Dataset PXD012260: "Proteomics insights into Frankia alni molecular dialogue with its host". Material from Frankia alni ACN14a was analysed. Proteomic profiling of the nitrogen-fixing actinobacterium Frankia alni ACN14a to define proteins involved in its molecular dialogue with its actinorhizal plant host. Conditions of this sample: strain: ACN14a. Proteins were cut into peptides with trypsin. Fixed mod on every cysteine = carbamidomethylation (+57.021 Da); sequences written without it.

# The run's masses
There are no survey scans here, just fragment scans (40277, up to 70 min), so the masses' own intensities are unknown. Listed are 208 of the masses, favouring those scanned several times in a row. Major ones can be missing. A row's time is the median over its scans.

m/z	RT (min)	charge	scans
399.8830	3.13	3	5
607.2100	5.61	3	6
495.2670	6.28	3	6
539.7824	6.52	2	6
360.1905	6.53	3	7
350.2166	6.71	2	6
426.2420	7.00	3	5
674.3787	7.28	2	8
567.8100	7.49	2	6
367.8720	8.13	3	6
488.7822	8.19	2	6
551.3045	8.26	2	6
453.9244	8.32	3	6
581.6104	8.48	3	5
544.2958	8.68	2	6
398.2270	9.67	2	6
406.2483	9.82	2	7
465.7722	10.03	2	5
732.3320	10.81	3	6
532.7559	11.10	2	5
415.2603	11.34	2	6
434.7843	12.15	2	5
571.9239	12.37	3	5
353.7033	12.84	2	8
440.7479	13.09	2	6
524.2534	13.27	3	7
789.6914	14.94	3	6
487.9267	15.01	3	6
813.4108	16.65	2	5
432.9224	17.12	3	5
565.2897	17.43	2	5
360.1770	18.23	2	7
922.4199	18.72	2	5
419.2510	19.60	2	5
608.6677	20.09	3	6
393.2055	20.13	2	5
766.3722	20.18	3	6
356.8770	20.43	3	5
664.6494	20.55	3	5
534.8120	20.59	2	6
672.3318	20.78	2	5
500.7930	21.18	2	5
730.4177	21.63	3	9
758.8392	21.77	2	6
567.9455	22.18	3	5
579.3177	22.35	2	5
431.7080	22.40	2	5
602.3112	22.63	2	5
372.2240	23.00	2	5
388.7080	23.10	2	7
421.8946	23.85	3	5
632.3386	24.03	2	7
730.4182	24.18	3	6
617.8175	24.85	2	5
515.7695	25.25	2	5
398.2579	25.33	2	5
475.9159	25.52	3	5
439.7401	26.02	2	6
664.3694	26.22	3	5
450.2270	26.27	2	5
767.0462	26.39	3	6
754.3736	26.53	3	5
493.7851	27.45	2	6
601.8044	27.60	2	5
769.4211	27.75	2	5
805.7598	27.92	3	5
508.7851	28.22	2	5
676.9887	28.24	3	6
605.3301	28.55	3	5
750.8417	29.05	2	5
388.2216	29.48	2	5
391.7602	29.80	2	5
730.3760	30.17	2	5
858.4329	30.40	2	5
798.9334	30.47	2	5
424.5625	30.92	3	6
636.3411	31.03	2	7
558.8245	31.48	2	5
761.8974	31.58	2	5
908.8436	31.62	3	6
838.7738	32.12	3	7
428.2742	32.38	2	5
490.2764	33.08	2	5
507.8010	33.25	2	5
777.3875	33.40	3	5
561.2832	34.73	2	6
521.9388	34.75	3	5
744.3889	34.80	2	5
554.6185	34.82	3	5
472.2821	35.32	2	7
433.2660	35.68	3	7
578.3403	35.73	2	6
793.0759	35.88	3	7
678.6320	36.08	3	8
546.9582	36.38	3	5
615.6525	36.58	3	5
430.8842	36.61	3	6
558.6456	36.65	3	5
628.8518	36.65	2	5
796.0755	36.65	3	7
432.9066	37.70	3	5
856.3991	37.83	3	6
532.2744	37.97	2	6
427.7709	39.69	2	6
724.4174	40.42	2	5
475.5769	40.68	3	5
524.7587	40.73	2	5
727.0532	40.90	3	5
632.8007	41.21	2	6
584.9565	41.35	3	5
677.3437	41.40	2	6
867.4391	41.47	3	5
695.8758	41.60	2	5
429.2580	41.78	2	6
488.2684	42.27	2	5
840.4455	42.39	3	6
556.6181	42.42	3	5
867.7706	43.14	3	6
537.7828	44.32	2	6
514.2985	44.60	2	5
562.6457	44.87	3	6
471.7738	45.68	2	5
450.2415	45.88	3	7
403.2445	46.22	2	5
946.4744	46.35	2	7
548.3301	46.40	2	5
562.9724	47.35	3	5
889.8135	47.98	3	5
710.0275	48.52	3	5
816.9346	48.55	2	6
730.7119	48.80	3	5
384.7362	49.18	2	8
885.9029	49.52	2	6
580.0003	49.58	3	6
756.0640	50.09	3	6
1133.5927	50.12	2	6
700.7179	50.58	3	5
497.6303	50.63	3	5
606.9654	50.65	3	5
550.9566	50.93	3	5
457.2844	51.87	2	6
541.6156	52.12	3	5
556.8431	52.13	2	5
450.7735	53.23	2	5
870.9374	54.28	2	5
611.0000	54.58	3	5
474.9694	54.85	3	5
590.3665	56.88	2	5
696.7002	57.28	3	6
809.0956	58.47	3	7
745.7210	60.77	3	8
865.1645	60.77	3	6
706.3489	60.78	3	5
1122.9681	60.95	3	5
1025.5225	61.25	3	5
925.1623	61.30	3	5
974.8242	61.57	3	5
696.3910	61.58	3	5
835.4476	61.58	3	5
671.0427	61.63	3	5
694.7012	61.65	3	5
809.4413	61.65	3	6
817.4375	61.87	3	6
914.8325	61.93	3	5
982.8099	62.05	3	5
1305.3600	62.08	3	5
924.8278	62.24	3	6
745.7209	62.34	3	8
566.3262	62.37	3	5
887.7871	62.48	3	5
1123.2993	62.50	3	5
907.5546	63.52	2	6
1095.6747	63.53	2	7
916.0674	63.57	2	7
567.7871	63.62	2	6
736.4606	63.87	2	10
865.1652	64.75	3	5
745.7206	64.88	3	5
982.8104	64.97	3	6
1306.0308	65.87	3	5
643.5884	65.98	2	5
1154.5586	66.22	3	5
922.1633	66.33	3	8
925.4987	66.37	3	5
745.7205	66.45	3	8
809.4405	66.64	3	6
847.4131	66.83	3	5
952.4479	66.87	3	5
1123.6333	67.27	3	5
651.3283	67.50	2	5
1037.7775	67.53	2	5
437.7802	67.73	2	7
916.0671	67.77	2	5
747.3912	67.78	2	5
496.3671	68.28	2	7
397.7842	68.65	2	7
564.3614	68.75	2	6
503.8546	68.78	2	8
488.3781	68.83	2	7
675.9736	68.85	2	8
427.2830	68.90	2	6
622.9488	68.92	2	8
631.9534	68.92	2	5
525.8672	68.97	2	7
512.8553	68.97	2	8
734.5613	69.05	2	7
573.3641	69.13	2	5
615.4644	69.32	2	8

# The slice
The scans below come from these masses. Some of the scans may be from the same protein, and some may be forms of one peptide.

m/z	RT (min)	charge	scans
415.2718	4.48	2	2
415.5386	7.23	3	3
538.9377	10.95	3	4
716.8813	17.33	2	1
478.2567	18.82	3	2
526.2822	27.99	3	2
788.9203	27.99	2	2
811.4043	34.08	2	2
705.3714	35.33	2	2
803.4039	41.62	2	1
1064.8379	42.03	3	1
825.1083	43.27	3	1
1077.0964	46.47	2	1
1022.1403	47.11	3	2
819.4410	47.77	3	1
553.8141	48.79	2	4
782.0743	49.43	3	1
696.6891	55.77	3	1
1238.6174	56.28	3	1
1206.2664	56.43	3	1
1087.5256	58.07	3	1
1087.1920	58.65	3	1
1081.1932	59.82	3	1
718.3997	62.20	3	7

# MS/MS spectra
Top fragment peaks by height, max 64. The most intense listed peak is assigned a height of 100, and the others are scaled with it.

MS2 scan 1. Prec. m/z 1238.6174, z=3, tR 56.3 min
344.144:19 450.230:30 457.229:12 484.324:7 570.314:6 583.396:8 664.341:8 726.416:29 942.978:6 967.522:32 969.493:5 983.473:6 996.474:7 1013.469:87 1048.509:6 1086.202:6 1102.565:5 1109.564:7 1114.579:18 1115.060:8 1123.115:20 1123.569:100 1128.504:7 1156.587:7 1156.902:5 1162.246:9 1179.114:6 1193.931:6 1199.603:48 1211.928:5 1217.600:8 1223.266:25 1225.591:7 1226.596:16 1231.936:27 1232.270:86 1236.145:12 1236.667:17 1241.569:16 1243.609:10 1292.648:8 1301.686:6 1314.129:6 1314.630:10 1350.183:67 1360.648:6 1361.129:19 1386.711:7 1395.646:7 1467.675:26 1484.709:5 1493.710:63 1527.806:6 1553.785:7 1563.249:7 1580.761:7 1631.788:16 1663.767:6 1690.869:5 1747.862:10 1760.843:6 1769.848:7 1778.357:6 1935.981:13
Matches:
* DLDLLRPVYAQTAAYGHFGRPELDFTWESTSR selected as M+2 (prob. 90%)
Fragment matches: 1123.569 y29(3+) | 1013.469 y8 | 1232.270 precursor-NH3(3+) | 1350.183 b24(2+) | 1493.710 y26(2+) | 1199.603 y31(3+) | 450.230 y4 | 726.416 b6 | 1231.936 precursor-H2O(3+) | 1467.675 y12 | 344.144 b3 | 1114.579 b20-NH3(2+) | 1631.788 b28(2+) | 1241.569 y10 | 457.229 b4 | 1236.145 b22(2+) | 1314.630 y23(2+) 13C | 1395.646 y24(2+) | 1128.504 y9 | 1563.249 y27-NH3(2+) | 1663.767 y14-NH3 | 1760.843 b31-NH3(2+) | 570.314 b5 | 1527.806 b14 | 1314.129 y23(2+) | 942.978 b17(2+) | 1484.709 y26-H2O(2+) | 1690.869 b15

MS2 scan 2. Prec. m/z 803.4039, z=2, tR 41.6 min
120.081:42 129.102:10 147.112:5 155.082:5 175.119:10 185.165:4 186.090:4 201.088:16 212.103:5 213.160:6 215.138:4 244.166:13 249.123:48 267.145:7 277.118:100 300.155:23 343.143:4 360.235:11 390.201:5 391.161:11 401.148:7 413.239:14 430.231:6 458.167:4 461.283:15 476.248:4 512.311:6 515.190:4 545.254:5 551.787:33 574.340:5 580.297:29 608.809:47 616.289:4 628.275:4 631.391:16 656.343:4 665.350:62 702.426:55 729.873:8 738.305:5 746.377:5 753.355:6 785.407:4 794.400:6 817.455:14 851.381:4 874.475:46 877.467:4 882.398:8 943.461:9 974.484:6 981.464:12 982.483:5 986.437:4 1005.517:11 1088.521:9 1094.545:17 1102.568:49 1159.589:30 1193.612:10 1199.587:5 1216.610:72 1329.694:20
Matches:
* FEIGGPMGDAGLTGRK (prob. 99%)
Fragment matches: 277.118 b2 | 1216.610 y13 | 665.350 y14(2+) | 702.426 y7 | 1102.568 y11 | 249.123 a2 | 608.809 y13(2+) | 874.475 y9 | 120.081 imm F | 551.787 y11(2+) | 1159.589 y12 | 580.297 y12(2+) | 1329.694 y14 | 631.391 y6 | 461.283 y4 | 817.455 y8 | 1005.517 y10 | 360.235 y3 | 129.102 y1-H2O | 729.873 y15(2+) | 401.148 internal PMGD | 794.400 precursor-H2O(2+) | 212.103 internal GGP | 147.112 y1 | 1199.587 y13-NH3 | 390.201 b3 | 155.082 internal GP | 215.138 internal LT | 343.143 internal GGPM | 656.343 y14-H2O(2+)
Another precursor seems to contribute: AEVLVLVEHADGEPK, 2+, precursor 803.43. Ions: 201.088 b2 | 244.166 y2 | 300.155 b3 | 413.239 b4 | 430.231 y4 | 512.311 b5 | 545.254 y5 | 616.289 y6 | 753.355 y7 | 882.398 y8 | 981.464 y9 | 1094.545 y10 | 1193.612 y11

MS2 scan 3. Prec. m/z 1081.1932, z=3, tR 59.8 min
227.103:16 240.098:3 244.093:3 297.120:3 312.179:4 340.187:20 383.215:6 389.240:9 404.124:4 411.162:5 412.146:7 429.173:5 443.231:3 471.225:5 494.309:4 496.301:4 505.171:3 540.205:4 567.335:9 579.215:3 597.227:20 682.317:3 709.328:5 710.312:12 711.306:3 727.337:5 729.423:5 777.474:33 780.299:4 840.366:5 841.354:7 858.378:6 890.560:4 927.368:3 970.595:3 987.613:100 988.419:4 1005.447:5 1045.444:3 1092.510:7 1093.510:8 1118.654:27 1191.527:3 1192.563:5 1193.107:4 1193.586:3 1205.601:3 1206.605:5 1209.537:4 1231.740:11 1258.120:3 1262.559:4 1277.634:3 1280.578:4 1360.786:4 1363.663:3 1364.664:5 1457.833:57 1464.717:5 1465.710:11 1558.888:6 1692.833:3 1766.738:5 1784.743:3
Matches:
* QGAGDQGLMFGFACDQTPELMPLPIALAHR (prob. 99%)
Fragment matches: 987.613 y9 | 1457.833 y13 | 777.474 y7 | 1118.654 y10 | 597.227 b7-NH3 | 340.187 internal PEL | 227.103 internal PE | 710.312 b8-NH3 | 1231.740 y11 | 389.240 y7(2+) | 567.335 y5 | 412.146 b5-NH3 | 841.354 b9-NH3 | 1558.888 y14 | 383.215 y3 | 858.378 b9 | 840.366 b9-H2O | 1005.447 b10 | 1464.717 y26(2+) | 471.225 internal PELM | 727.337 b8 | 729.423 y13(2+) | 709.328 b8-H2O | 429.173 b5 | 411.162 b5-H2O | 1766.738 b17-H2O | 1360.786 y12 | 496.301 y4 | 404.124 internal CDQ | 890.560 y8 | 312.179 y2 | 540.205 b6-NH3 | 1209.537 b12 | 494.309 y9(2+) | 988.419 b10-NH3 | 1280.578 b13 | 1262.559 b13-H2O | 1191.527 b12-H2O | 244.093 internal DQ | 1258.120 y22(2+) | 240.098 b3-NH3 | 1784.743 b17 | 505.171 internal CDQT | 297.120 b4-NH3 | 1045.444 b11-NH3

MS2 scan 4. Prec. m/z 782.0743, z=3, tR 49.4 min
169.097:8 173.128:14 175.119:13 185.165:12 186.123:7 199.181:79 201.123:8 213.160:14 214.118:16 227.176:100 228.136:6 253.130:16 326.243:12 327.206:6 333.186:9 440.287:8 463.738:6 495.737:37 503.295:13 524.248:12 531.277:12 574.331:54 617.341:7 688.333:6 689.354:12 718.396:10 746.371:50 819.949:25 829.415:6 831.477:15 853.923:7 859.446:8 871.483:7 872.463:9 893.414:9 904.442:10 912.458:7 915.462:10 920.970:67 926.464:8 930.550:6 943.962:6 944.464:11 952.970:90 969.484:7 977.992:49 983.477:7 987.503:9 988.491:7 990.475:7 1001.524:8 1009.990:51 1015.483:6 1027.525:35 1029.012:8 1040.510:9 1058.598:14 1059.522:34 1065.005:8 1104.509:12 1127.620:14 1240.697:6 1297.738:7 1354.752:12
Matches:
* LLVNPTGRFEIGGPM[Oxidation]GDAGLTGR (prob. 99%)
Fragment matches: 227.176 b2 | 952.970 y19(2+) | 199.181 a2 | 920.970 y19-CH4SO(2+) | 574.331 y6 | 1009.990 y20(2+) | 977.992 y20-CH4SO(2+) | 495.737 y10(2+) | 1027.525 y21-CH4SO(2+) | 1059.522 y21(2+) | 214.118 internal VN | 1127.620 b10 | 213.160 internal LV | 175.119 y1 | 503.295 y5 | 326.243 b3 | 185.165 internal LV-CO | 1104.509 y12 | 524.248 y11(2+) | 689.354 y7 | 1354.752 b13 | 944.464 y19-NH3(2+) | 904.442 y18(2+) | 893.414 y9 | 333.186 y3 | 1040.510 y12-CH4SO | 926.464 y10-CH4SO | 440.287 b4 | 1297.738 b12 | 853.923 y17(2+) | 186.123 internal VN-CO | 912.458 b18-H2O(2+) | 990.475 y10 | 829.415 y9-CH4SO | 1240.697 b11 | 463.738 y10-CH4SO(2+) | 943.962 y19-H2O(2+) | 228.136 internal IGG

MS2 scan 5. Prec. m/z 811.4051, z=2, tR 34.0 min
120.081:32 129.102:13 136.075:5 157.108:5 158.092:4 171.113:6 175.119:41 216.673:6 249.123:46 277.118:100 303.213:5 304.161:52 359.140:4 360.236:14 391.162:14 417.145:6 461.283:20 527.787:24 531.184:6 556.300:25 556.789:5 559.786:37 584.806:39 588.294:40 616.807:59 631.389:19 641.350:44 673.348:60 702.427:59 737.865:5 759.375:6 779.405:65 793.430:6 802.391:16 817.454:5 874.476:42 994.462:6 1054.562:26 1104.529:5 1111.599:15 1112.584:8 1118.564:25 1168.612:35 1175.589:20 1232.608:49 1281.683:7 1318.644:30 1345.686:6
Compared with scan 2, the neutral mass is about 16.00 Da heavier. Recurring here: that scan's b2, y3, y4, y6, y7, y8 and y9. Moved by the same mass, divided by the ion's charge: scan 2's y11 to 1118.564, y11(2+) to 559.786, y12 to 1175.589, y12(2+) to 588.294, y13 to 1232.608.
Matches:
* FEIGGPM[Oxidation]GDAGLTGRK (prob. 99%)
Fragment matches: 277.118 b2 | 779.405 precursor-CH4SO(2+) | 673.348 y14(2+) | 616.807 y13(2+) | 702.427 y7 | 1232.608 y13 | 249.123 a2 | 641.350 y14-CH4SO(2+) | 874.476 y9 | 588.294 y12(2+) | 584.806 y13-CH4SO(2+) | 559.786 y11(2+) | 1168.612 y13-CH4SO | 120.081 imm F | 1054.562 y11-CH4SO | 1118.564 y11 | 556.300 y12-CH4SO(2+) | 527.787 y11-CH4SO(2+) | 461.283 y4 | 1175.589 y12 | 631.389 y6 | 360.236 y3 | 129.102 y1-H2O | 1345.686 y14 | 171.113 internal IG | 417.145 internal PM[Oxidation]GD | 817.454 y8 | 303.213 y2 | 737.865 y15(2+) | 359.140 internal GGPM[Oxidation]

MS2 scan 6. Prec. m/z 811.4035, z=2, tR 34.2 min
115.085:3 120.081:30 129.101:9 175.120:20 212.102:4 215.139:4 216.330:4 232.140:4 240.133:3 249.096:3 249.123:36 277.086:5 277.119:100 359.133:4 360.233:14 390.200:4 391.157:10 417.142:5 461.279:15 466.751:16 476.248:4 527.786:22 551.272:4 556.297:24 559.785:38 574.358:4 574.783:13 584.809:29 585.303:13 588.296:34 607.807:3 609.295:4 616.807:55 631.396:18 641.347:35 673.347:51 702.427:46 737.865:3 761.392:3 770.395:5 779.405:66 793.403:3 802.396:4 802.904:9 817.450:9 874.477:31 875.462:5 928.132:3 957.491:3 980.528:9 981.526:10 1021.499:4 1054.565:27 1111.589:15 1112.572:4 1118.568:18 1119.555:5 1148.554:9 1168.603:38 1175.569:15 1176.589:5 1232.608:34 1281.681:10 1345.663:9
The same precursor as scan 5 and at about the same time. Shared peaks include that scan's y11(2+), y12, y12(2+), y13, y13(2+), y14, y14(2+) and y15(2+).
Matches:
* FEIGGPM[Oxidation]GDAGLTGRK (prob. 99%)
Fragment matches: 277.119 b2 | 779.405 precursor-CH4SO(2+) | 616.807 y13(2+) | 673.347 y14(2+) | 702.427 y7 | 1168.603 y13-CH4SO | 559.785 y11(2+) | 249.123 a2 | 641.347 y14-CH4SO(2+) | 1232.608 y13 | 588.296 y12(2+) | 874.477 y9 | 120.081 imm F | 584.809 y13-CH4SO(2+) | 1054.565 y11-CH4SO | 556.297 y12-CH4SO(2+) | 527.786 y11-CH4SO(2+) | 631.396 y6 | 1118.568 y11 | 1111.589 y12-CH4SO | 461.279 y4 | 1175.569 y12 | 360.233 y3 | 1281.681 y14-CH4SO | 1345.663 y14 | 129.101 y1-H2O | 802.904 precursor-NH3(2+) | 817.450 y8 | 417.142 internal PM[Oxidation]GD | 1021.499 y10 | 574.358 y5 | 390.200 b3 | 551.272 y11-NH3(2+) | 212.102 internal GGP | 802.396 precursor-H2O(2+) | 215.139 internal LT | 607.807 y13-H2O(2+) | 737.865 y15(2+)

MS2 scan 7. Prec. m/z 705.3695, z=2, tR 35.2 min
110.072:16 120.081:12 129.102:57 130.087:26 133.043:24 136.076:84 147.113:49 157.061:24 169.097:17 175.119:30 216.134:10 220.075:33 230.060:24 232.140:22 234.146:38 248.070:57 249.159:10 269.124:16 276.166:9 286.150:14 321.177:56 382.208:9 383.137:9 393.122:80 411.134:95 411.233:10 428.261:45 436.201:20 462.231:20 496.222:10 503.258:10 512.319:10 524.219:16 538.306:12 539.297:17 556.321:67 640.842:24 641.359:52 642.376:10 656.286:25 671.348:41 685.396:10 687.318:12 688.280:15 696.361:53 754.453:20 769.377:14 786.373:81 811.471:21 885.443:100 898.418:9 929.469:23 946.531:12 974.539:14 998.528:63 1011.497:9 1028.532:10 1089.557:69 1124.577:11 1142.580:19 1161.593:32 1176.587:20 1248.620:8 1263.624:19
Matches:
* ERILEIGYDSSK (prob. 99%)
Fragment matches: 136.076 imm Y | 1089.557 b9 | 129.102 y1-H2O | 321.177 y3 | 696.361 precursor-H2O(2+) | 641.359 b5 | 147.113 y1 | 234.146 y2 | 130.087 y1-NH3 | 656.286 y6 | 640.842 y11(2+) | 811.471 b7 | 754.453 b6 | 1176.587 b10 | 436.201 y4 | 1263.624 b11 | 269.124 b2-NH3 | 769.377 y7 | 974.539 b8 | 286.150 b2 | 946.531 a8 | 1124.577 y10 | 512.319 b4 | 216.134 y2-H2O | 382.208 b3-NH3 | 898.418 y8 | 1011.497 y9
Another precursor seems to contribute: CSYLVDDQPVGR, 2+, precursor 704.83. Ions: 175.119 y1 | 232.140 y2 | 248.070 b2 | 411.134 b3 | 428.261 y4 | 524.219 b4 | 556.321 y5 | 671.348 y6 | 786.373 y7 | 885.443 y8 | 998.528 y9 | 1161.593 y10 | 1248.620 y11

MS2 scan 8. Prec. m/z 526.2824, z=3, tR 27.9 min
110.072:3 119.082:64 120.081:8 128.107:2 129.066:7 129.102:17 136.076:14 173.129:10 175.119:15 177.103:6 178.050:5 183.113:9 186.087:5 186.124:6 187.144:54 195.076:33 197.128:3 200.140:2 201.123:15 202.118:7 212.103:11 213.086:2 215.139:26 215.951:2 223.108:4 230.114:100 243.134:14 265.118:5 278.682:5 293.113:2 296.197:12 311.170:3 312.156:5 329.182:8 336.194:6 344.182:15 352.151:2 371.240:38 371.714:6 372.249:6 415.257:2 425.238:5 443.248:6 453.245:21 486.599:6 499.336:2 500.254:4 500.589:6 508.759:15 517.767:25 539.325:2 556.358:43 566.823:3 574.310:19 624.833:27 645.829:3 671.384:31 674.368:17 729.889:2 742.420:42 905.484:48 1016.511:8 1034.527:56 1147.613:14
Matches:
* TQVTIEYADGKPVR (prob. 99%)
Fragment matches: 230.114 b2 | 1034.527 y9 | 187.144 internal TI-CO | 905.484 y8 | 556.358 y5 | 742.420 y7 | 371.240 y3 | 671.384 y6 | 624.833 y11(2+) | 215.139 internal TI | 517.767 y9(2+) | 453.245 y8(2+) | 574.310 y10(2+) | 674.368 y12(2+) | 175.119 y1 | 344.182 internal TIE | 508.759 y9-H2O(2+) | 201.123 internal VT | 136.076 imm Y | 243.134 internal IE | 1147.613 y10 | 212.103 b2-H2O | 173.129 internal VT-CO | 183.113 internal VT-H2O | 329.182 b3 | 1016.511 y9-H2O | 202.118 a2 | 371.714 y7(2+) | 186.124 y3(2+) | 336.194 y6(2+) | 443.248 internal VTIE | 265.118 internal EY-CO | 278.682 y5(2+) | 312.156 b3-NH3 | 311.170 b3-H2O | 197.128 internal PV | 729.889 y13-NH3(2+) | 293.113 internal EY | 499.336 y4 | 539.325 y5-NH3 | 213.086 b2-NH3

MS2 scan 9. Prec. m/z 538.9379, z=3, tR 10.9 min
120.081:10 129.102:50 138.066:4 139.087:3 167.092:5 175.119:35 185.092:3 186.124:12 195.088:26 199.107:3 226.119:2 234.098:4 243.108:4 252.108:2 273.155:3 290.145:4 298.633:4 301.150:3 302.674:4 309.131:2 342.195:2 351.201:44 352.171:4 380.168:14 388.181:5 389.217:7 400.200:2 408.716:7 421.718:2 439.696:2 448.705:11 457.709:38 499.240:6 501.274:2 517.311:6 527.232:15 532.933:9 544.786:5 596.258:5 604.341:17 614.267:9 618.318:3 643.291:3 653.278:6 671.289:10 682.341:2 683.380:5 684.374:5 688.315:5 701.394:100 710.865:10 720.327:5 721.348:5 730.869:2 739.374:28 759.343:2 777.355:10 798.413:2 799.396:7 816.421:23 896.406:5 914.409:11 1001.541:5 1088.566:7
Matches:
* HGGGAFSGKDPSKVDR (prob. 99%)
Fragment matches: 701.394 y6 | 351.201 y6(2+) | 457.709 b10(2+) | 175.119 y1 | 739.374 y15(2+) | 195.088 b2 | 816.421 y7 | 604.341 y5 | 527.232 b6 | 380.168 b5 | 186.124 internal GK | 448.705 b10-H2O(2+) | 914.409 b10 | 671.289 b8 | 710.865 y14(2+) | 120.081 imm F | 532.933 precursor-H2O(3+) | 614.267 b7 | 1088.566 y10 | 389.217 y3 | 408.716 y7(2+) | 799.396 b9 | 653.278 b8-H2O | 517.311 y4 | 499.240 a6 | 167.092 a2 | 683.380 y6-H2O | 896.406 b10-H2O | 544.786 y10(2+) | 684.374 y6-NH3 | 388.181 internal SGKD | 1001.541 y9 | 596.258 b7-H2O | 234.098 b3-H2O | 290.145 y2 | 302.674 y5(2+) | 298.633 b7-H2O(2+) | 352.171 a5 | 243.108 internal GGGA | 301.150 internal GKD | 643.291 a8 | 185.092 internal PS | 273.155 internal SGK | 618.318 y11(2+) | 682.341 y13(2+) | 501.274 y9(2+) | 342.195 y6-H2O(2+) | 730.869 y15-NH3(2+) | 798.413 y7-H2O | 309.131 b4 | 400.200 b9(2+) | 252.108 b3

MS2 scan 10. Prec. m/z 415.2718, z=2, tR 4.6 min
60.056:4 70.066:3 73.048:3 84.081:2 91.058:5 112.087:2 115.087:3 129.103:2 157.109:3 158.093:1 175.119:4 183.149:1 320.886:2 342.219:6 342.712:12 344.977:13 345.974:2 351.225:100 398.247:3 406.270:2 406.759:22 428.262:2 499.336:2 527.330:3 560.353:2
Matches:
* RLSAVRK (prob. 98%)
Fragment matches: 406.759 precursor-NH3(2+) | 342.219 b6(2+) | 527.330 b5 | 406.270 precursor-H2O(2+) | 560.353 y5 | 112.087 imm R-NH3 | 428.262 b4 | 129.103 y1-H2O | 84.081 imm K-NH3 | 499.336 a5

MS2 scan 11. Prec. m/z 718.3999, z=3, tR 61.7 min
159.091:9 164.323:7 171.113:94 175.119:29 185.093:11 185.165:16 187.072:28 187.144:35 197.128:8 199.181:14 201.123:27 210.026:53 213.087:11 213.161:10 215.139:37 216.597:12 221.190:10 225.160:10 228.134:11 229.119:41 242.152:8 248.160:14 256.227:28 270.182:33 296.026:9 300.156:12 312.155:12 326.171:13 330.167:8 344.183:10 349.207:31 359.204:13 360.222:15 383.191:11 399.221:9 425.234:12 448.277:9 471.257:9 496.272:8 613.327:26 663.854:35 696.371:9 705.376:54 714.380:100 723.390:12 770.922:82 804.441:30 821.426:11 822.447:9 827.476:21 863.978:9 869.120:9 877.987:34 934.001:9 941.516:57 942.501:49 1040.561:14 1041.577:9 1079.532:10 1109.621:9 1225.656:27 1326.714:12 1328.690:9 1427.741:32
Matches:
* VAVETLITTGQVHVAGEVTTK (prob. 99%)
Fragment matches: 714.380 y14(2+) | 171.113 b2 | 770.922 y15(2+) | 941.516 y9 | 705.376 y7 | 942.501 y18(2+) | 229.119 internal VE | 215.139 internal TL | 187.144 internal TL-CO | 663.854 y13(2+) | 877.987 y17(2+) | 270.182 b3 | 1427.741 y14 | 349.207 y3 | 804.441 y8 | 187.072 internal GE | 1225.656 y12 | 201.123 internal VT | 613.327 y12(2+) | 827.476 b8 | 1040.561 y10 | 248.160 y2 | 312.155 internal VET-H2O | 300.156 internal AVE | 1326.714 y13 | 228.134 internal QV | 344.183 y7-H2O(2+) | 471.257 y9(2+) | 934.001 y18-NH3(2+) | 399.221 b4 | 448.277 y4 | 330.167 internal VET | 197.128 internal TL-H2O

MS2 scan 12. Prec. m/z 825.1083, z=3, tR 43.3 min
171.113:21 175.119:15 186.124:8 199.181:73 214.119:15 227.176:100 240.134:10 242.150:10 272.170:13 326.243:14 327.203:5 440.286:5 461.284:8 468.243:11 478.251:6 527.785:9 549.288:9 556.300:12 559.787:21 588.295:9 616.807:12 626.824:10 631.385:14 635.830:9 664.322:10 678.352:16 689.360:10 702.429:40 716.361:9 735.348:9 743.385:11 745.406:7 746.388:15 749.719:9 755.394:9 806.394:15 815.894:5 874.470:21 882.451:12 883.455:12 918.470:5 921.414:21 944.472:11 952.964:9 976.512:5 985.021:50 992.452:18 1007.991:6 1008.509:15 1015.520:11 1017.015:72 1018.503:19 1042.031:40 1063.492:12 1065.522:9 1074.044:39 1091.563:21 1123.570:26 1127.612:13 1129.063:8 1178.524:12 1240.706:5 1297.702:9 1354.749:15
Matches:
* LLVNPTGRFEIGGPM[Oxidation]GDAGLTGRK selected as M+1 (prob. 90%)
Fragment matches: 227.176 b2 | 199.181 a2 | 1017.015 y20(2+) | 985.021 y20-CH4SO(2+) | 702.429 y7 | 1042.031 y21-CH4SO(2+) | 1074.044 y21(2+) | 1123.570 y22(2+) | 559.787 y11(2+) | 171.113 internal IG | 874.470 y9 | 214.119 internal VN | 1354.749 b13 | 1008.509 y20-NH3(2+) | 631.385 y6 | 326.243 b3 | 1127.612 b10 | 556.300 y12-CH4SO(2+) | 616.807 y13(2+) | 242.150 internal AGL | 527.785 y11-CH4SO(2+) | 588.295 y12(2+) | 716.361 y21(3+) | 1065.522 y21-NH3(2+) | 186.124 internal VN-CO | 461.284 y4 | 327.203 internal LVN | 1240.706 b11 | 440.286 b4

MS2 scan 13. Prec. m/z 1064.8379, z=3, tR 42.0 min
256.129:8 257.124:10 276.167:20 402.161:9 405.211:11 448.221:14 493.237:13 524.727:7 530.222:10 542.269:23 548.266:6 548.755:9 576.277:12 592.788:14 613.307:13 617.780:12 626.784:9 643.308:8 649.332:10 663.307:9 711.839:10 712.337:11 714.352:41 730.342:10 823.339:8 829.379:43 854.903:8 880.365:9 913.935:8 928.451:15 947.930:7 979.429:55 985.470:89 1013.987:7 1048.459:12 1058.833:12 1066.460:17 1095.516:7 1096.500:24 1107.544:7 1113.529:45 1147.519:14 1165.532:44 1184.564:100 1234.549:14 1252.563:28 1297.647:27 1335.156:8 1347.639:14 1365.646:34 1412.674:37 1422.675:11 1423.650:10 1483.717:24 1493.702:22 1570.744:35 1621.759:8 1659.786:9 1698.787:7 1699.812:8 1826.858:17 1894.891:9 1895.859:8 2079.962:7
Matches:
* KGFDGASCGVSVSIGAQSADIAQGVDTAHETR selected as M+1 (prob. 99%)
Fragment matches: 1184.564 y11 | 985.470 y9 | 979.429 b10 | 1113.529 y10 | 1165.532 b12 | 829.379 y7 | 714.352 y6 | 1412.674 y13 | 1570.744 y15 | 1365.646 b14 | 1252.563 b13 | 1297.647 y12 | 1483.717 y14 | 1096.500 y10-NH3 | 542.269 y4 | 1493.702 b16 | 276.167 y2 | 1066.460 b11 | 1826.858 y18 | 928.451 y8 | 592.788 y11(2+) | 1347.639 b14-H2O | 1234.549 b13-H2O | 448.221 b4 | 1147.519 b12-H2O | 613.307 y5 | 493.237 y9(2+) | 1058.833 precursor-NH3(3+) | 576.277 b6 | 1048.459 b11-H2O | 617.780 b13-H2O(2+) | 1422.675 b15 | 405.211 y3 | 712.337 b15(2+) 13C | 711.839 b15(2+) | 649.332 y12(2+) | 257.124 internal GAQ | 626.784 b13(2+) | 402.161 internal QSAD | 548.755 y10-NH3(2+) | 663.307 b7 | 880.365 b9 | 854.903 b18(2+) | 913.935 y18(2+) | 823.339 b8 | 1621.759 b17 | 1013.987 y20(2+) | 1095.516 y10-H2O | 524.727 b11-H2O(2+) | 1698.787 y16 | 947.930 b20(2+) | 548.266 y10-H2O(2+)

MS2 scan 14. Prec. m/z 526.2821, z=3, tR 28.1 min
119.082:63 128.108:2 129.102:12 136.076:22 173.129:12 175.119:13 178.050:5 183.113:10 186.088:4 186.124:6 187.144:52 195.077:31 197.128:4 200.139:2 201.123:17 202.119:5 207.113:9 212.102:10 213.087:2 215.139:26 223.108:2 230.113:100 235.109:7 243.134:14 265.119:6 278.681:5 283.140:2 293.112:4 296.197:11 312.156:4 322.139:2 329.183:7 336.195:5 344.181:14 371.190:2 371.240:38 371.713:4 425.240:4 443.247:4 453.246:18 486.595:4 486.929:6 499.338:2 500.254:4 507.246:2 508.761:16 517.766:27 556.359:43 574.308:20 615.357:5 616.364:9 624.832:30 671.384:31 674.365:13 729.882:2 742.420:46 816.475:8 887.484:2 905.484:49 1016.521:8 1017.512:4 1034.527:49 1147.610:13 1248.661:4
Same precursor as scan 8 and at about the same time. The peaks in common include scan 8's y8, y8(2+), y9, y9(2+), y10, y10(2+), y11(2+) and y12(2+).
Matches:
* TQVTIEYADGKPVR (prob. 99%)
Fragment matches: 230.113 b2 | 187.144 internal TI-CO | 905.484 y8 | 1034.527 y9 | 742.420 y7 | 556.359 y5 | 371.240 y3 | 671.384 y6 | 624.832 y11(2+) | 517.766 y9(2+) | 215.139 internal TI | 136.076 imm Y | 574.308 y10(2+) | 453.246 y8(2+) | 201.123 internal VT | 508.761 y9-H2O(2+) | 344.181 internal TIE | 243.134 internal IE | 1147.610 y10 | 175.119 y1 | 674.365 y12(2+) | 173.129 internal VT-CO | 212.102 b2-H2O | 183.113 internal VT-H2O | 207.113 internal YA-CO | 1016.521 y9-H2O | 235.109 internal YA | 329.183 b3 | 265.119 internal EY-CO | 186.124 y3(2+) | 336.195 y6(2+) | 202.119 a2 | 278.681 y5(2+) | 371.713 y7(2+) | 443.247 internal VTIE | 1017.512 y9-NH3 | 293.112 internal EY | 197.128 internal PV | 1248.661 y11 | 312.156 b3-NH3 | 499.338 y4 | 729.882 y13-NH3(2+) | 507.246 internal TIEY | 887.484 y8-H2O | 213.087 b2-NH3

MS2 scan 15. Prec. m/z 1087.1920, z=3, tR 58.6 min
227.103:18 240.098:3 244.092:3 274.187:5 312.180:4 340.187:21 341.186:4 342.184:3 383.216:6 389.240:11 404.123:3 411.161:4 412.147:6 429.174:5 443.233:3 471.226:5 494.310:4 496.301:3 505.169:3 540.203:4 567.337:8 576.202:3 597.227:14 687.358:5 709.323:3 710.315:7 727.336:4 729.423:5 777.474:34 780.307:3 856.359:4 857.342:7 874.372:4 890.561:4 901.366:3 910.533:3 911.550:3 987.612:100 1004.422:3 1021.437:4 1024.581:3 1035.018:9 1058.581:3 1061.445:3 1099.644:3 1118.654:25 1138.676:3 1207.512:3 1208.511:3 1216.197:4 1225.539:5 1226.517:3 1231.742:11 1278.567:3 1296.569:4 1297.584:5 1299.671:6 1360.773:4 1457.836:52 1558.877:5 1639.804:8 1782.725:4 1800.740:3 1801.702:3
Matches:
* QGAGDQGLM[Oxidation]FGFACDQTPELMPLPIALAHR selected as M+2 (prob. 99%)
Fragment matches: 987.612 y9 | 1457.836 y13 | 777.474 y7 | 1118.654 y10 | 340.187 internal PEL | 227.103 internal PE | 597.227 b7-NH3 | 1231.742 y11 | 389.240 y7(2+) | 567.337 y5 | 710.315 b8-NH3 | 857.342 b9-NH3 | 412.147 b5-NH3 | 383.216 y3 | 471.226 internal PELM | 429.174 b5 | 1558.877 y14 | 729.423 y13(2+) | 1225.539 b12 | 1296.569 b13 | 874.372 b9 | 890.561 y8 | 494.310 y9(2+) | 312.180 y2 | 411.161 b5-H2O | 1360.773 y12 | 727.336 b8 | 540.203 b6-NH3 | 1021.437 b10 | 1782.725 b17-H2O | 856.359 b9-H2O | 1278.567 b13-H2O | 496.301 y4 | 1208.511 b12-NH3 | 505.169 internal CDQT | 709.323 b8-H2O | 1004.422 b10-NH3 | 1061.445 b11-NH3 | 1207.512 b12-H2O | 404.123 internal CDQ | 240.098 b3-NH3 | 1800.740 b17 | 244.092 internal DQ | 342.184 internal LMP

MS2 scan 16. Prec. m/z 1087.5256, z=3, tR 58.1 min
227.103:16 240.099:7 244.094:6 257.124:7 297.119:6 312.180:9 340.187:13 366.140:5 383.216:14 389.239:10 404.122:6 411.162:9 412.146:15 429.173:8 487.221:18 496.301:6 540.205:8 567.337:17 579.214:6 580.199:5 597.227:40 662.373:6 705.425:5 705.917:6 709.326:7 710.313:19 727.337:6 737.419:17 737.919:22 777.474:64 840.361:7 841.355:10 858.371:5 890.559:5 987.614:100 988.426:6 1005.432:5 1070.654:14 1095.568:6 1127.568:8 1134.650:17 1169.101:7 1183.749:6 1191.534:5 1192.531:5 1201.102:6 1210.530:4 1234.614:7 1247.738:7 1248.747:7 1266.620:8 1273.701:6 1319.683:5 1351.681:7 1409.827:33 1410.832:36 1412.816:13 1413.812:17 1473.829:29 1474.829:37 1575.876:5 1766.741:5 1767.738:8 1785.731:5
Matches:
* QGAGDQGLMFGFACDQ[Deamidated]TPELM[Oxidation]PLPIALAHR selected as M+2 (prob. 80%)
* QGAGDQGLMFGFACDQTPELM[Oxidation]PLPIALAHR selected as M+3 (prob. 10%)
A deamidated peptide is hard to tell from a heavier isotope of the unmodified one.
Fragment matches under the best match: 987.614 y9 | 777.474 y7 | 597.227 b7-NH3 | 1474.829 y13 13C | 1410.832 y13-CH4SO 13C | 1409.827 y13-CH4SO | 1473.829 y13 | 737.919 y13(2+) 13C | 710.313 b8-NH3 | 487.221 internal PELM[Oxidation] | 567.337 y5 | 737.419 y13(2+) | 1134.650 y10 | 227.103 internal PE | 412.146 b5-NH3 | 1070.654 y10-CH4SO | 383.216 y3 | 340.187 internal PEL | 841.355 b9-NH3 | 389.239 y7(2+) | 411.162 b5-H2O | 312.180 y2 | 1767.738 b17-H2O | 1266.620 y22(2+) | 429.173 b5 | 1127.568 y20(2+) | 540.205 b6-NH3 | 1234.614 y22-CH4SO(2+) | 840.361 b9-H2O | 709.326 b8-H2O | 240.099 b3-NH3 | 1248.747 y11 13C | 1247.738 y11 | 1351.681 y24(2+) | 257.124 b3 | 496.301 y4 | 1201.102 y21(2+) | 297.119 b4-NH3 | 727.337 b8 | 244.094 internal DQ | 988.426 b10-NH3 | 1192.531 b12-NH3 | 858.371 b9 | 1191.534 b12-H2O | 890.559 y8 | 1785.731 b17

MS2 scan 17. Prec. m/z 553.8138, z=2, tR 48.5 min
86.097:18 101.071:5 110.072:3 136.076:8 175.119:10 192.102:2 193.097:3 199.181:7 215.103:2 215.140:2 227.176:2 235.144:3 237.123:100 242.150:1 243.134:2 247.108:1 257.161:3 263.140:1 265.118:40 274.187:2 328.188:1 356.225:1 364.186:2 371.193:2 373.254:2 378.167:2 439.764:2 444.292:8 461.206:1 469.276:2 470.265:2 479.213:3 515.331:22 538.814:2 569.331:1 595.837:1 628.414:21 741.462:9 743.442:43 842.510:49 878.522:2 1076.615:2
Matches:
* TYVDIAAVVR (prob. 99%)
Fragment matches: 237.123 a2 | 842.510 y8 | 743.442 y7 | 265.118 b2 | 515.331 y5 | 628.414 y6 | 86.097 imm L/I | 175.119 y1 | 136.076 imm Y | 444.292 y4 | 235.144 internal YV-CO | 479.213 b4 | 257.161 y2-NH3 | 364.186 b3 | 215.103 internal VD | 371.193 internal DIAA | 378.167 internal YVD | 274.187 y2 | 373.254 y3 | 356.225 y3-NH3 | 328.188 internal VDI | 242.150 internal AAV | 263.140 internal YV | 247.108 b2-H2O | 461.206 b4-H2O

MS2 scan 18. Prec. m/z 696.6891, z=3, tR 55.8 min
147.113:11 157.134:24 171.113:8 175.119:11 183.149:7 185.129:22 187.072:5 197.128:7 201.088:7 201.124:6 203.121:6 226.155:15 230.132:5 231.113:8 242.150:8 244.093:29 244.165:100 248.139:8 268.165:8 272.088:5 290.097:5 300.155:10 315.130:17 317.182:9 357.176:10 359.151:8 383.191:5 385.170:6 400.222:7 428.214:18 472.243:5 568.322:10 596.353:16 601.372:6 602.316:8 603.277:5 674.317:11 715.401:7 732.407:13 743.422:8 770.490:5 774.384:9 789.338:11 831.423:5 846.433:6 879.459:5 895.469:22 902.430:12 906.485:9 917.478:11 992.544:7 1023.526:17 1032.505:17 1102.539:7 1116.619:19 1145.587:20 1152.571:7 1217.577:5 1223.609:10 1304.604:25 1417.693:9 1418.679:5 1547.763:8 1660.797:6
Matches:
* IADQISDSILDAMIKDDPK (prob. 99%)
Fragment matches: 244.165 y2 | 157.134 a2 | 185.129 b2 | 1145.587 y10 | 428.214 b4 | 315.130 internal ADQ | 1032.505 y9 | 226.155 y2-H2O | 147.113 y1 | 917.478 y8 | 300.155 b3 | 357.176 internal DQI | 774.384 y14(2+) | 602.316 y5 | 1547.763 y14 | 715.401 y6 | 400.222 a4 | 846.433 y7 | 272.088 internal SDS-H2O | 290.097 internal SDS | 472.243 internal IKDD

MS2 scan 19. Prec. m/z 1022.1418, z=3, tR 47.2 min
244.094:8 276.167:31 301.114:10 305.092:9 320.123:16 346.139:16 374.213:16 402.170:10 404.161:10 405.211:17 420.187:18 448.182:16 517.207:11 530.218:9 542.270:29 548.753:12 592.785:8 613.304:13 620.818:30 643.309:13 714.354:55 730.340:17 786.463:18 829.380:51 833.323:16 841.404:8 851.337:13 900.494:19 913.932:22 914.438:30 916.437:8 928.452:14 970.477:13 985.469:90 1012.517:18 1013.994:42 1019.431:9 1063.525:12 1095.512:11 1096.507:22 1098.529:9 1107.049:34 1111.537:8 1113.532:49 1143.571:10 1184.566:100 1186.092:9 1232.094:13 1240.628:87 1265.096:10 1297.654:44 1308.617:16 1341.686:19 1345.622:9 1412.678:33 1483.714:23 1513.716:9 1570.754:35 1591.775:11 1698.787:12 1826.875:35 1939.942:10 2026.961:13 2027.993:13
Matches:
* GFDGASCGVSVSIGAQSADIAQGVDTAHETR selected as M+1 (prob. 99%)
Fragment matches: 1184.566 y11 | 985.469 y9 | 714.354 y6 | 829.380 y7 | 1113.532 y10 | 1297.654 y12 | 1013.994 y20(2+) | 1826.875 y18 | 1570.754 y15 | 1107.049 y22(2+) | 1412.678 y13 | 276.167 y2 | 914.438 y18(2+) 13C | 542.270 y4 | 1483.714 y14 | 1096.507 y10-NH3 | 913.932 y18(2+) | 420.187 a5 | 405.211 y3 | 320.123 b3 | 1308.617 y26(2+) | 448.182 b5 | 833.323 b9-H2O | 928.452 y8 | 851.337 b9 | 2026.961 y20 | 613.304 y5 | 970.477 y19(2+) | 1063.525 y21(2+) | 548.753 y10-NH3(2+) | 1698.787 y16 | 517.207 b6-H2O | 1095.512 y10-H2O | 1939.942 y19 | 1265.096 y25(2+) | 404.161 internal SCGV | 1019.431 b11-H2O | 1098.529 y22-NH3(2+) | 305.092 internal SCG | 841.404 y16-NH3(2+) | 244.094 internal DGA | 592.785 y11(2+)

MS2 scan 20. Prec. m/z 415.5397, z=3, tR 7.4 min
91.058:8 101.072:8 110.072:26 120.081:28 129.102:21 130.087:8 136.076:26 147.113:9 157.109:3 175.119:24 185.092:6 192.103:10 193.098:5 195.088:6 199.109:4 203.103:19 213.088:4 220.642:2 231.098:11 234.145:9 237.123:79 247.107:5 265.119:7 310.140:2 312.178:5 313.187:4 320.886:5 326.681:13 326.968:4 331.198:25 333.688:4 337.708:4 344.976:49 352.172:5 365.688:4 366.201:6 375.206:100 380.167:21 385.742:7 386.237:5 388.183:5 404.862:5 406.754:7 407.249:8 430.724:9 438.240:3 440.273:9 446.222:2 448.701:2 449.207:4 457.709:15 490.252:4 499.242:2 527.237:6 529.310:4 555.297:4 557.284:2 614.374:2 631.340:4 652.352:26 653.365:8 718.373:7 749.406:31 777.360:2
Relative to scan 9, the neutral mass is about 370.19 Da lighter. Shared peaks include that scan's b2, b5, b6 and b10(2+). Moved by the same mass: that scan's y4 to 147.113 (y1 here), y5 to 234.145 (y2 here), y6 to 331.198 (y3 here), y7 to 446.222 (y4 here), y9 to 631.340 (y6 here).
Matches:
* HGGGAFSGKDPSK (prob. 99%)
Fragment matches: 120.081 imm F | 110.072 imm H | 331.198 y3 | 129.102 y1-H2O | 380.167 b5 | 457.709 b10(2+) | 234.145 y2 | 147.113 y1 | 130.087 y1-NH3 | 718.373 y7 | 195.088 b2 | 527.237 b6 | 388.183 internal SGKD | 352.172 a5 | 631.340 y6 | 313.187 y3-H2O | 499.242 a6 | 446.222 y4 | 448.701 b10-H2O(2+)

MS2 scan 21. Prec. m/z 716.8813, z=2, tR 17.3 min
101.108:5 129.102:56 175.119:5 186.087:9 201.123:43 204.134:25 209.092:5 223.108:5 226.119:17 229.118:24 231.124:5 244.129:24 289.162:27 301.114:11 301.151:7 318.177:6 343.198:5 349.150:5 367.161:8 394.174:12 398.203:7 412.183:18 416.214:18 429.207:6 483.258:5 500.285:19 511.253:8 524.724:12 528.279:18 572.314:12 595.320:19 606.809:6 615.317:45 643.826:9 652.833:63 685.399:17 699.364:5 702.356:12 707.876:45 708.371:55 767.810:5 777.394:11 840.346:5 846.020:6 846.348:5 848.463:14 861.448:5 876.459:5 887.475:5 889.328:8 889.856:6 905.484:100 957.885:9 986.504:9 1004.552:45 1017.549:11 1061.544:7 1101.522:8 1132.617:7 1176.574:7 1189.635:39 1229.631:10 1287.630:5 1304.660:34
Matches:
* KDGQVGYLRPDGK (prob. 99%)
Fragment matches: 905.484 y8 | 652.833 y12(2+) | 129.102 y1-H2O | 708.371 precursor-NH3(2+) | 1004.552 y9 | 615.317 b11(2+) | 707.876 precursor-H2O(2+) | 1189.635 y11 | 1304.660 y12 | 204.134 y2 | 244.129 b2 | 595.320 y11(2+) | 500.285 a5 | 416.214 y4 | 528.279 b5 | 412.183 b4-NH3 | 685.399 y6 | 226.119 b2-H2O | 848.463 y7 | 572.314 y5 | 1017.549 b9 | 301.114 internal DGQ | 1229.631 b11 | 186.087 internal GQ | 643.826 b12(2+) | 511.253 b5-NH3 | 398.203 y4-H2O | 301.151 b3 | 1132.617 y10 | 429.207 b4 | 606.809 b11-NH3(2+) | 101.108 a1 | 1287.630 y12-NH3 | 861.448 b8 | 887.475 y8-H2O

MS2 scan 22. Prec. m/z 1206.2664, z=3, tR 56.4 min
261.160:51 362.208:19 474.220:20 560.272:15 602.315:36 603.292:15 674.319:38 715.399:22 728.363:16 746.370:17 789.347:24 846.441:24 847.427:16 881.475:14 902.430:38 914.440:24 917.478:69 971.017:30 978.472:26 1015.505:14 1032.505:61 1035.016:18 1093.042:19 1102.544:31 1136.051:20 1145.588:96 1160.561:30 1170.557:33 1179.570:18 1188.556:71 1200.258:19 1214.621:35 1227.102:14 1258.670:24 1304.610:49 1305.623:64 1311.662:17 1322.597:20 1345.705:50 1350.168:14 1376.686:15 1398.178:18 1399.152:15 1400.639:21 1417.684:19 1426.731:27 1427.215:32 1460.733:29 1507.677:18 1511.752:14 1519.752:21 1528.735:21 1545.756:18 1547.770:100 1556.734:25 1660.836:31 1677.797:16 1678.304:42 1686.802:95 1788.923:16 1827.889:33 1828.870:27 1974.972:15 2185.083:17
Matches:
* LFTSESVTEGHPDKIADQISDSILDAMIKDDPK selected as M+1 (prob. 99%)
Fragment matches: 1547.770 y14 | 1145.588 y10 | 1686.802 b31(2+) | 1188.556 b11 | 917.478 y8 | 1032.505 y9 | 261.160 b2 | 1345.705 y12 | 1678.304 y31(2+) | 602.315 y5 | 1214.621 y22(2+) | 1827.889 b17 | 1170.557 b11-H2O | 1660.836 y15 | 1160.561 a11 | 1460.733 y13 | 978.472 b18(2+) | 846.441 y7 | 1258.670 y11 | 914.440 b17(2+) | 715.399 y6 | 1528.735 b14 | 1400.639 b13 | 1519.752 y28(2+) | 474.220 y4 | 1136.051 b21(2+) | 1417.684 y26-H2O(2+) | 362.208 b3 | 1200.258 precursor-NH3(3+) | 1179.570 b22(2+) | 1035.016 b19(2+) | 1311.662 y24(2+) | 746.370 b7-H2O | 847.427 b8-H2O | 1788.923 y16 | 1677.797 b31-H2O(2+) | 1974.972 y18 | 1376.686 b26-H2O(2+) | 560.272 b5-H2O | 1350.168 b25(2+) | 1227.102 b23-H2O(2+)

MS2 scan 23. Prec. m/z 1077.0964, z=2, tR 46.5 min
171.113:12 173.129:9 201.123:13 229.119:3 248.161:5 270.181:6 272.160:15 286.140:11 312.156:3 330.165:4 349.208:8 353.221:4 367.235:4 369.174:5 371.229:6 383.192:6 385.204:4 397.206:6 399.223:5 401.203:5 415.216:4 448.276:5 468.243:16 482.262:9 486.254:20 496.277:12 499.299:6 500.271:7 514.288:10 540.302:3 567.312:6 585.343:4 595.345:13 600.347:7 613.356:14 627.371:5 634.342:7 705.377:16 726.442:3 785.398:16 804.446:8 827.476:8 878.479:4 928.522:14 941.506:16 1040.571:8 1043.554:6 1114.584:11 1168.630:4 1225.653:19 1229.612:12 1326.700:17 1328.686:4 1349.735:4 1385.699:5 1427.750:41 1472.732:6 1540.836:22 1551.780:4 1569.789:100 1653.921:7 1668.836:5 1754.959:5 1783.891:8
Same neutral mass as scan 11, at another charge, but 15 min earlier. The peaks in common include scan 11's y4, y7, y8, y9, y10, y12, y13 and y14.
Matches:
* VAVETLITTGQVHVAGEVTTK (prob. 99%)
Fragment matches: 1427.750 y14 | 1540.836 y15 | 1225.653 y12 | 1326.700 y13 | 705.377 y7 | 941.506 y9 | 613.356 b6 | 201.123 internal VT | 595.345 b6-H2O | 171.113 b2 | 286.140 internal GEV | 173.129 internal VT-CO | 482.262 b5-H2O | 804.446 y8 | 349.208 y3 | 1040.571 y10 | 500.271 b5 | 634.342 y6 | 1653.921 y16 | 371.229 a4 | 270.181 b3 | 399.223 b4 | 248.161 y2 | 401.203 internal AVET | 1754.959 y17 | 448.276 y4 | 330.165 internal VET | 1349.735 b13 | 1168.630 y11 | 726.442 b7 | 229.119 internal VE | 312.156 internal VET-H2O

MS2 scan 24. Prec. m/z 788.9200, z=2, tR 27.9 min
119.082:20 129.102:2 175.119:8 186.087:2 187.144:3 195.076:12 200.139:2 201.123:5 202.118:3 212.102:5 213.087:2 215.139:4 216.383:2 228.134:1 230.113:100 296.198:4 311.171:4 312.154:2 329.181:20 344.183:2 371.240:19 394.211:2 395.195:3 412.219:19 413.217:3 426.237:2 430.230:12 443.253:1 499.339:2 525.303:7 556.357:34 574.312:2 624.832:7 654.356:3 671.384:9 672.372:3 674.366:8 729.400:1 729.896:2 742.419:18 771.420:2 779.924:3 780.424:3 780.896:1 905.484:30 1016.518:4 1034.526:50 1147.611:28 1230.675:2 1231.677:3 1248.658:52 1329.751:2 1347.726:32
Same neutral mass as scan 8, in a different charge state and at about the same time. Shared peaks include that scan's y6, y7, y8, y9, y10, y10(2+), y11(2+) and y12(2+).
Matches:
* TQVTIEYADGKPVR (prob. 99%)
Fragment matches: 230.113 b2 | 1248.658 y11 | 1034.526 y9 | 556.357 y5 | 1347.726 y12 | 905.484 y8 | 1147.611 y10 | 329.181 b3 | 412.219 b4-H2O | 371.240 y3 | 742.419 y7 | 430.230 b4 | 671.384 y6 | 175.119 y1 | 674.366 y12(2+) | 525.303 b5-H2O | 624.832 y11(2+) | 201.123 internal VT | 212.102 b2-H2O | 1016.518 y9-H2O | 311.171 b3-H2O | 215.139 internal TI | 202.118 a2 | 187.144 internal TI-CO | 574.312 y10(2+) | 312.154 b3-NH3 | 344.183 internal TIE | 200.139 internal QV-CO | 213.087 b2-NH3 | 499.339 y4 | 443.253 internal VTIE | 228.134 internal QV

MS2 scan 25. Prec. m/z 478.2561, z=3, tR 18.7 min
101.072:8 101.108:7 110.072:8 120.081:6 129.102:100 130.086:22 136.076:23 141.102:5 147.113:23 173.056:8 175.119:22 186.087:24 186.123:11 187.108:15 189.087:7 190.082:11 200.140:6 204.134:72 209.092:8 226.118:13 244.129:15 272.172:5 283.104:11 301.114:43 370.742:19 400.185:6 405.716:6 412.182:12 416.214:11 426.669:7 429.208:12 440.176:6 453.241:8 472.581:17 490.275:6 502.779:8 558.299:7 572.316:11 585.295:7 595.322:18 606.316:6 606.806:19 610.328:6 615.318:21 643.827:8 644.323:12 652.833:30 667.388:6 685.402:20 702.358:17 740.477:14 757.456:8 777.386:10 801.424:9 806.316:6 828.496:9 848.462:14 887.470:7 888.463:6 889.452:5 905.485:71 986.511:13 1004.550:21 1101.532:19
Same neutral mass as scan 21, at another charge. The peaks in common include scan 21's y4, y5, y6, y7, y8, y9, y11(2+) and y12(2+).
Matches:
* KDGQVGYLRPDGK (prob. 99%)
Fragment matches: 129.102 y1-H2O | 204.134 y2 | 905.485 y8 | 301.114 internal DGQ | 652.833 y12(2+) | 186.087 internal GQ | 136.076 imm Y | 147.113 y1 | 130.086 y1-NH3 | 1004.550 y9 | 615.318 b11(2+) | 685.402 y6 | 606.806 b11-NH3(2+) | 595.322 y11(2+) | 472.581 precursor-NH3(3+) | 244.129 b2 | 187.108 y2-NH3 | 848.462 y7 | 226.118 b2-H2O | 644.323 y12-NH3(2+) | 429.208 b4 | 412.182 b4-NH3 | 416.214 y4 | 572.316 y5 | 186.123 y2-H2O | 101.072 imm Q | 453.241 y8(2+) | 643.827 b12(2+) | 502.779 y9(2+) | 173.056 internal DG | 101.108 a1 | 887.470 y8-H2O | 558.299 y10-NH3(2+) | 585.295 b6 | 400.185 internal DGQV | 667.388 y6-H2O | 606.316 b11-H2O(2+) | 490.275 internal GYLR | 888.463 y8-NH3

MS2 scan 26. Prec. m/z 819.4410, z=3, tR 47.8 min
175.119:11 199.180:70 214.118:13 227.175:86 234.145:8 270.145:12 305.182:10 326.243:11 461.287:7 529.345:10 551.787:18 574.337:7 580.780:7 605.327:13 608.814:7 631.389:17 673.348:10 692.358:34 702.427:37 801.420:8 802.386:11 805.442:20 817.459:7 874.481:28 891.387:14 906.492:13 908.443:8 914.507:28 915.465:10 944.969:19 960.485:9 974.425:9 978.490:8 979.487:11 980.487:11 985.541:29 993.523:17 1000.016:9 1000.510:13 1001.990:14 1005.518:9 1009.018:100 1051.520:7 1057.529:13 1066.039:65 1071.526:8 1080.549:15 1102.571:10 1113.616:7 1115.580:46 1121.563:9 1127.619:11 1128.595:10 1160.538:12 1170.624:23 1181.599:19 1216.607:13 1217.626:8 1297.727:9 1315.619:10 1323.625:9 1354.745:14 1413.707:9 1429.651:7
Relative to scan 2, the neutral mass is about 850.51 Da heavier. The peaks in common include scan 2's y7, y8, y9, y10, y11, y11(2+), y13 and y13(2+). Moved by the same mass: scan 2's b2 to 1127.619 (b10 here).
Matches:
* LLVNPTGRFEIGGPMGDAGLTGRK (prob. 99%)
Fragment matches: 1009.018 y20(2+) | 227.175 b2 | 199.180 a2 | 1066.039 y21(2+) | 1115.580 y22(2+) | 702.427 y7 | 874.481 y9 | 551.787 y11(2+) | 631.389 y6 | 1354.745 b13 | 1057.529 y21-NH3(2+) | 214.118 internal VN | 1000.510 y20-NH3(2+) | 1216.607 y13 | 1127.619 b10 | 326.243 b3 | 1102.571 y11 | 1005.518 y10 | 1297.727 b12 | 1000.016 y20-H2O(2+) | 960.485 y19(2+) | 817.459 y8 | 608.814 y13(2+) | 461.287 y4

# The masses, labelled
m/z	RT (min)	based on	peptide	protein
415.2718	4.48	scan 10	RLSAVRK	metK
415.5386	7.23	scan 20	HGGGAFSGKDPSK	metK
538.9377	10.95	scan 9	HGGGAFSGKDPSKVDR	metK
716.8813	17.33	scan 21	KDGQVGYLRPDGK	metK
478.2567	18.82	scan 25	KDGQVGYLRPDGK	metK
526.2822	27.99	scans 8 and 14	TQVTIEYADGKPVR	metK
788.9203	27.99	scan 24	TQVTIEYADGKPVR	metK
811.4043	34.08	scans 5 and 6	FEIGGPM[Oxidation]GDAGLTGRK	metK
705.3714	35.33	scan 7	ERILEIGYDSSK	metK
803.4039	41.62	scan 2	FEIGGPMGDAGLTGRK	metK
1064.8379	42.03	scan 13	KGFDGASCGVSVSIGAQSADIAQGVDTAHETR selected as M+1	metK
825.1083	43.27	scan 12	LLVNPTGRFEIGGPM[Oxidation]GDAGLTGRK selected as M+1	metK
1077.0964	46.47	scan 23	VAVETLITTGQVHVAGEVTTK	metK
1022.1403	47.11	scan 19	GFDGASCGVSVSIGAQSADIAQGVDTAHETR selected as M+1	metK
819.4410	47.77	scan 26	LLVNPTGRFEIGGPMGDAGLTGRK	metK
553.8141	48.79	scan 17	TYVDIAAVVR	metK
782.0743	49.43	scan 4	LLVNPTGRFEIGGPM[Oxidation]GDAGLTGR	metK
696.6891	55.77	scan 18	IADQISDSILDAMIKDDPK	metK
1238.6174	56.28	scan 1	DLDLLRPVYAQTAAYGHFGRPELDFTWESTSR selected as M+2	metK
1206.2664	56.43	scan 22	LFTSESVTEGHPDKIADQISDSILDAMIKDDPK selected as M+1	metK
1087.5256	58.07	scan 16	QGAGDQGLMFGFACDQ[Deamidated]TPELM[Oxidation]PLPIALAHR selected as M+2 (uncertain)	metK
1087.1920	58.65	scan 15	QGAGDQGLM[Oxidation]FGFACDQTPELMPLPIALAHR selected as M+2	metK
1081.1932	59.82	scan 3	QGAGDQGLMFGFACDQTPELMPLPIALAHR	metK
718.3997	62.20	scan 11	VAVETLITTGQVHVAGEVTTK	metK

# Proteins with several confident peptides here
- Scans 1, 2, 3, 4, 5, 6, 7, 8, 9, 10, 11, 12, 13, 14, 15, 16, 17, 18, 19, 20, 21, 22, 23, 24, 25 and 26: 17 peptides of S-adenosylmethionine synthase (metK, Q0RF87). These scans cover residues 5-37, 40-114, 126-155, 159-191, 236-259, 271-286 and 357-388 of its 398 residues.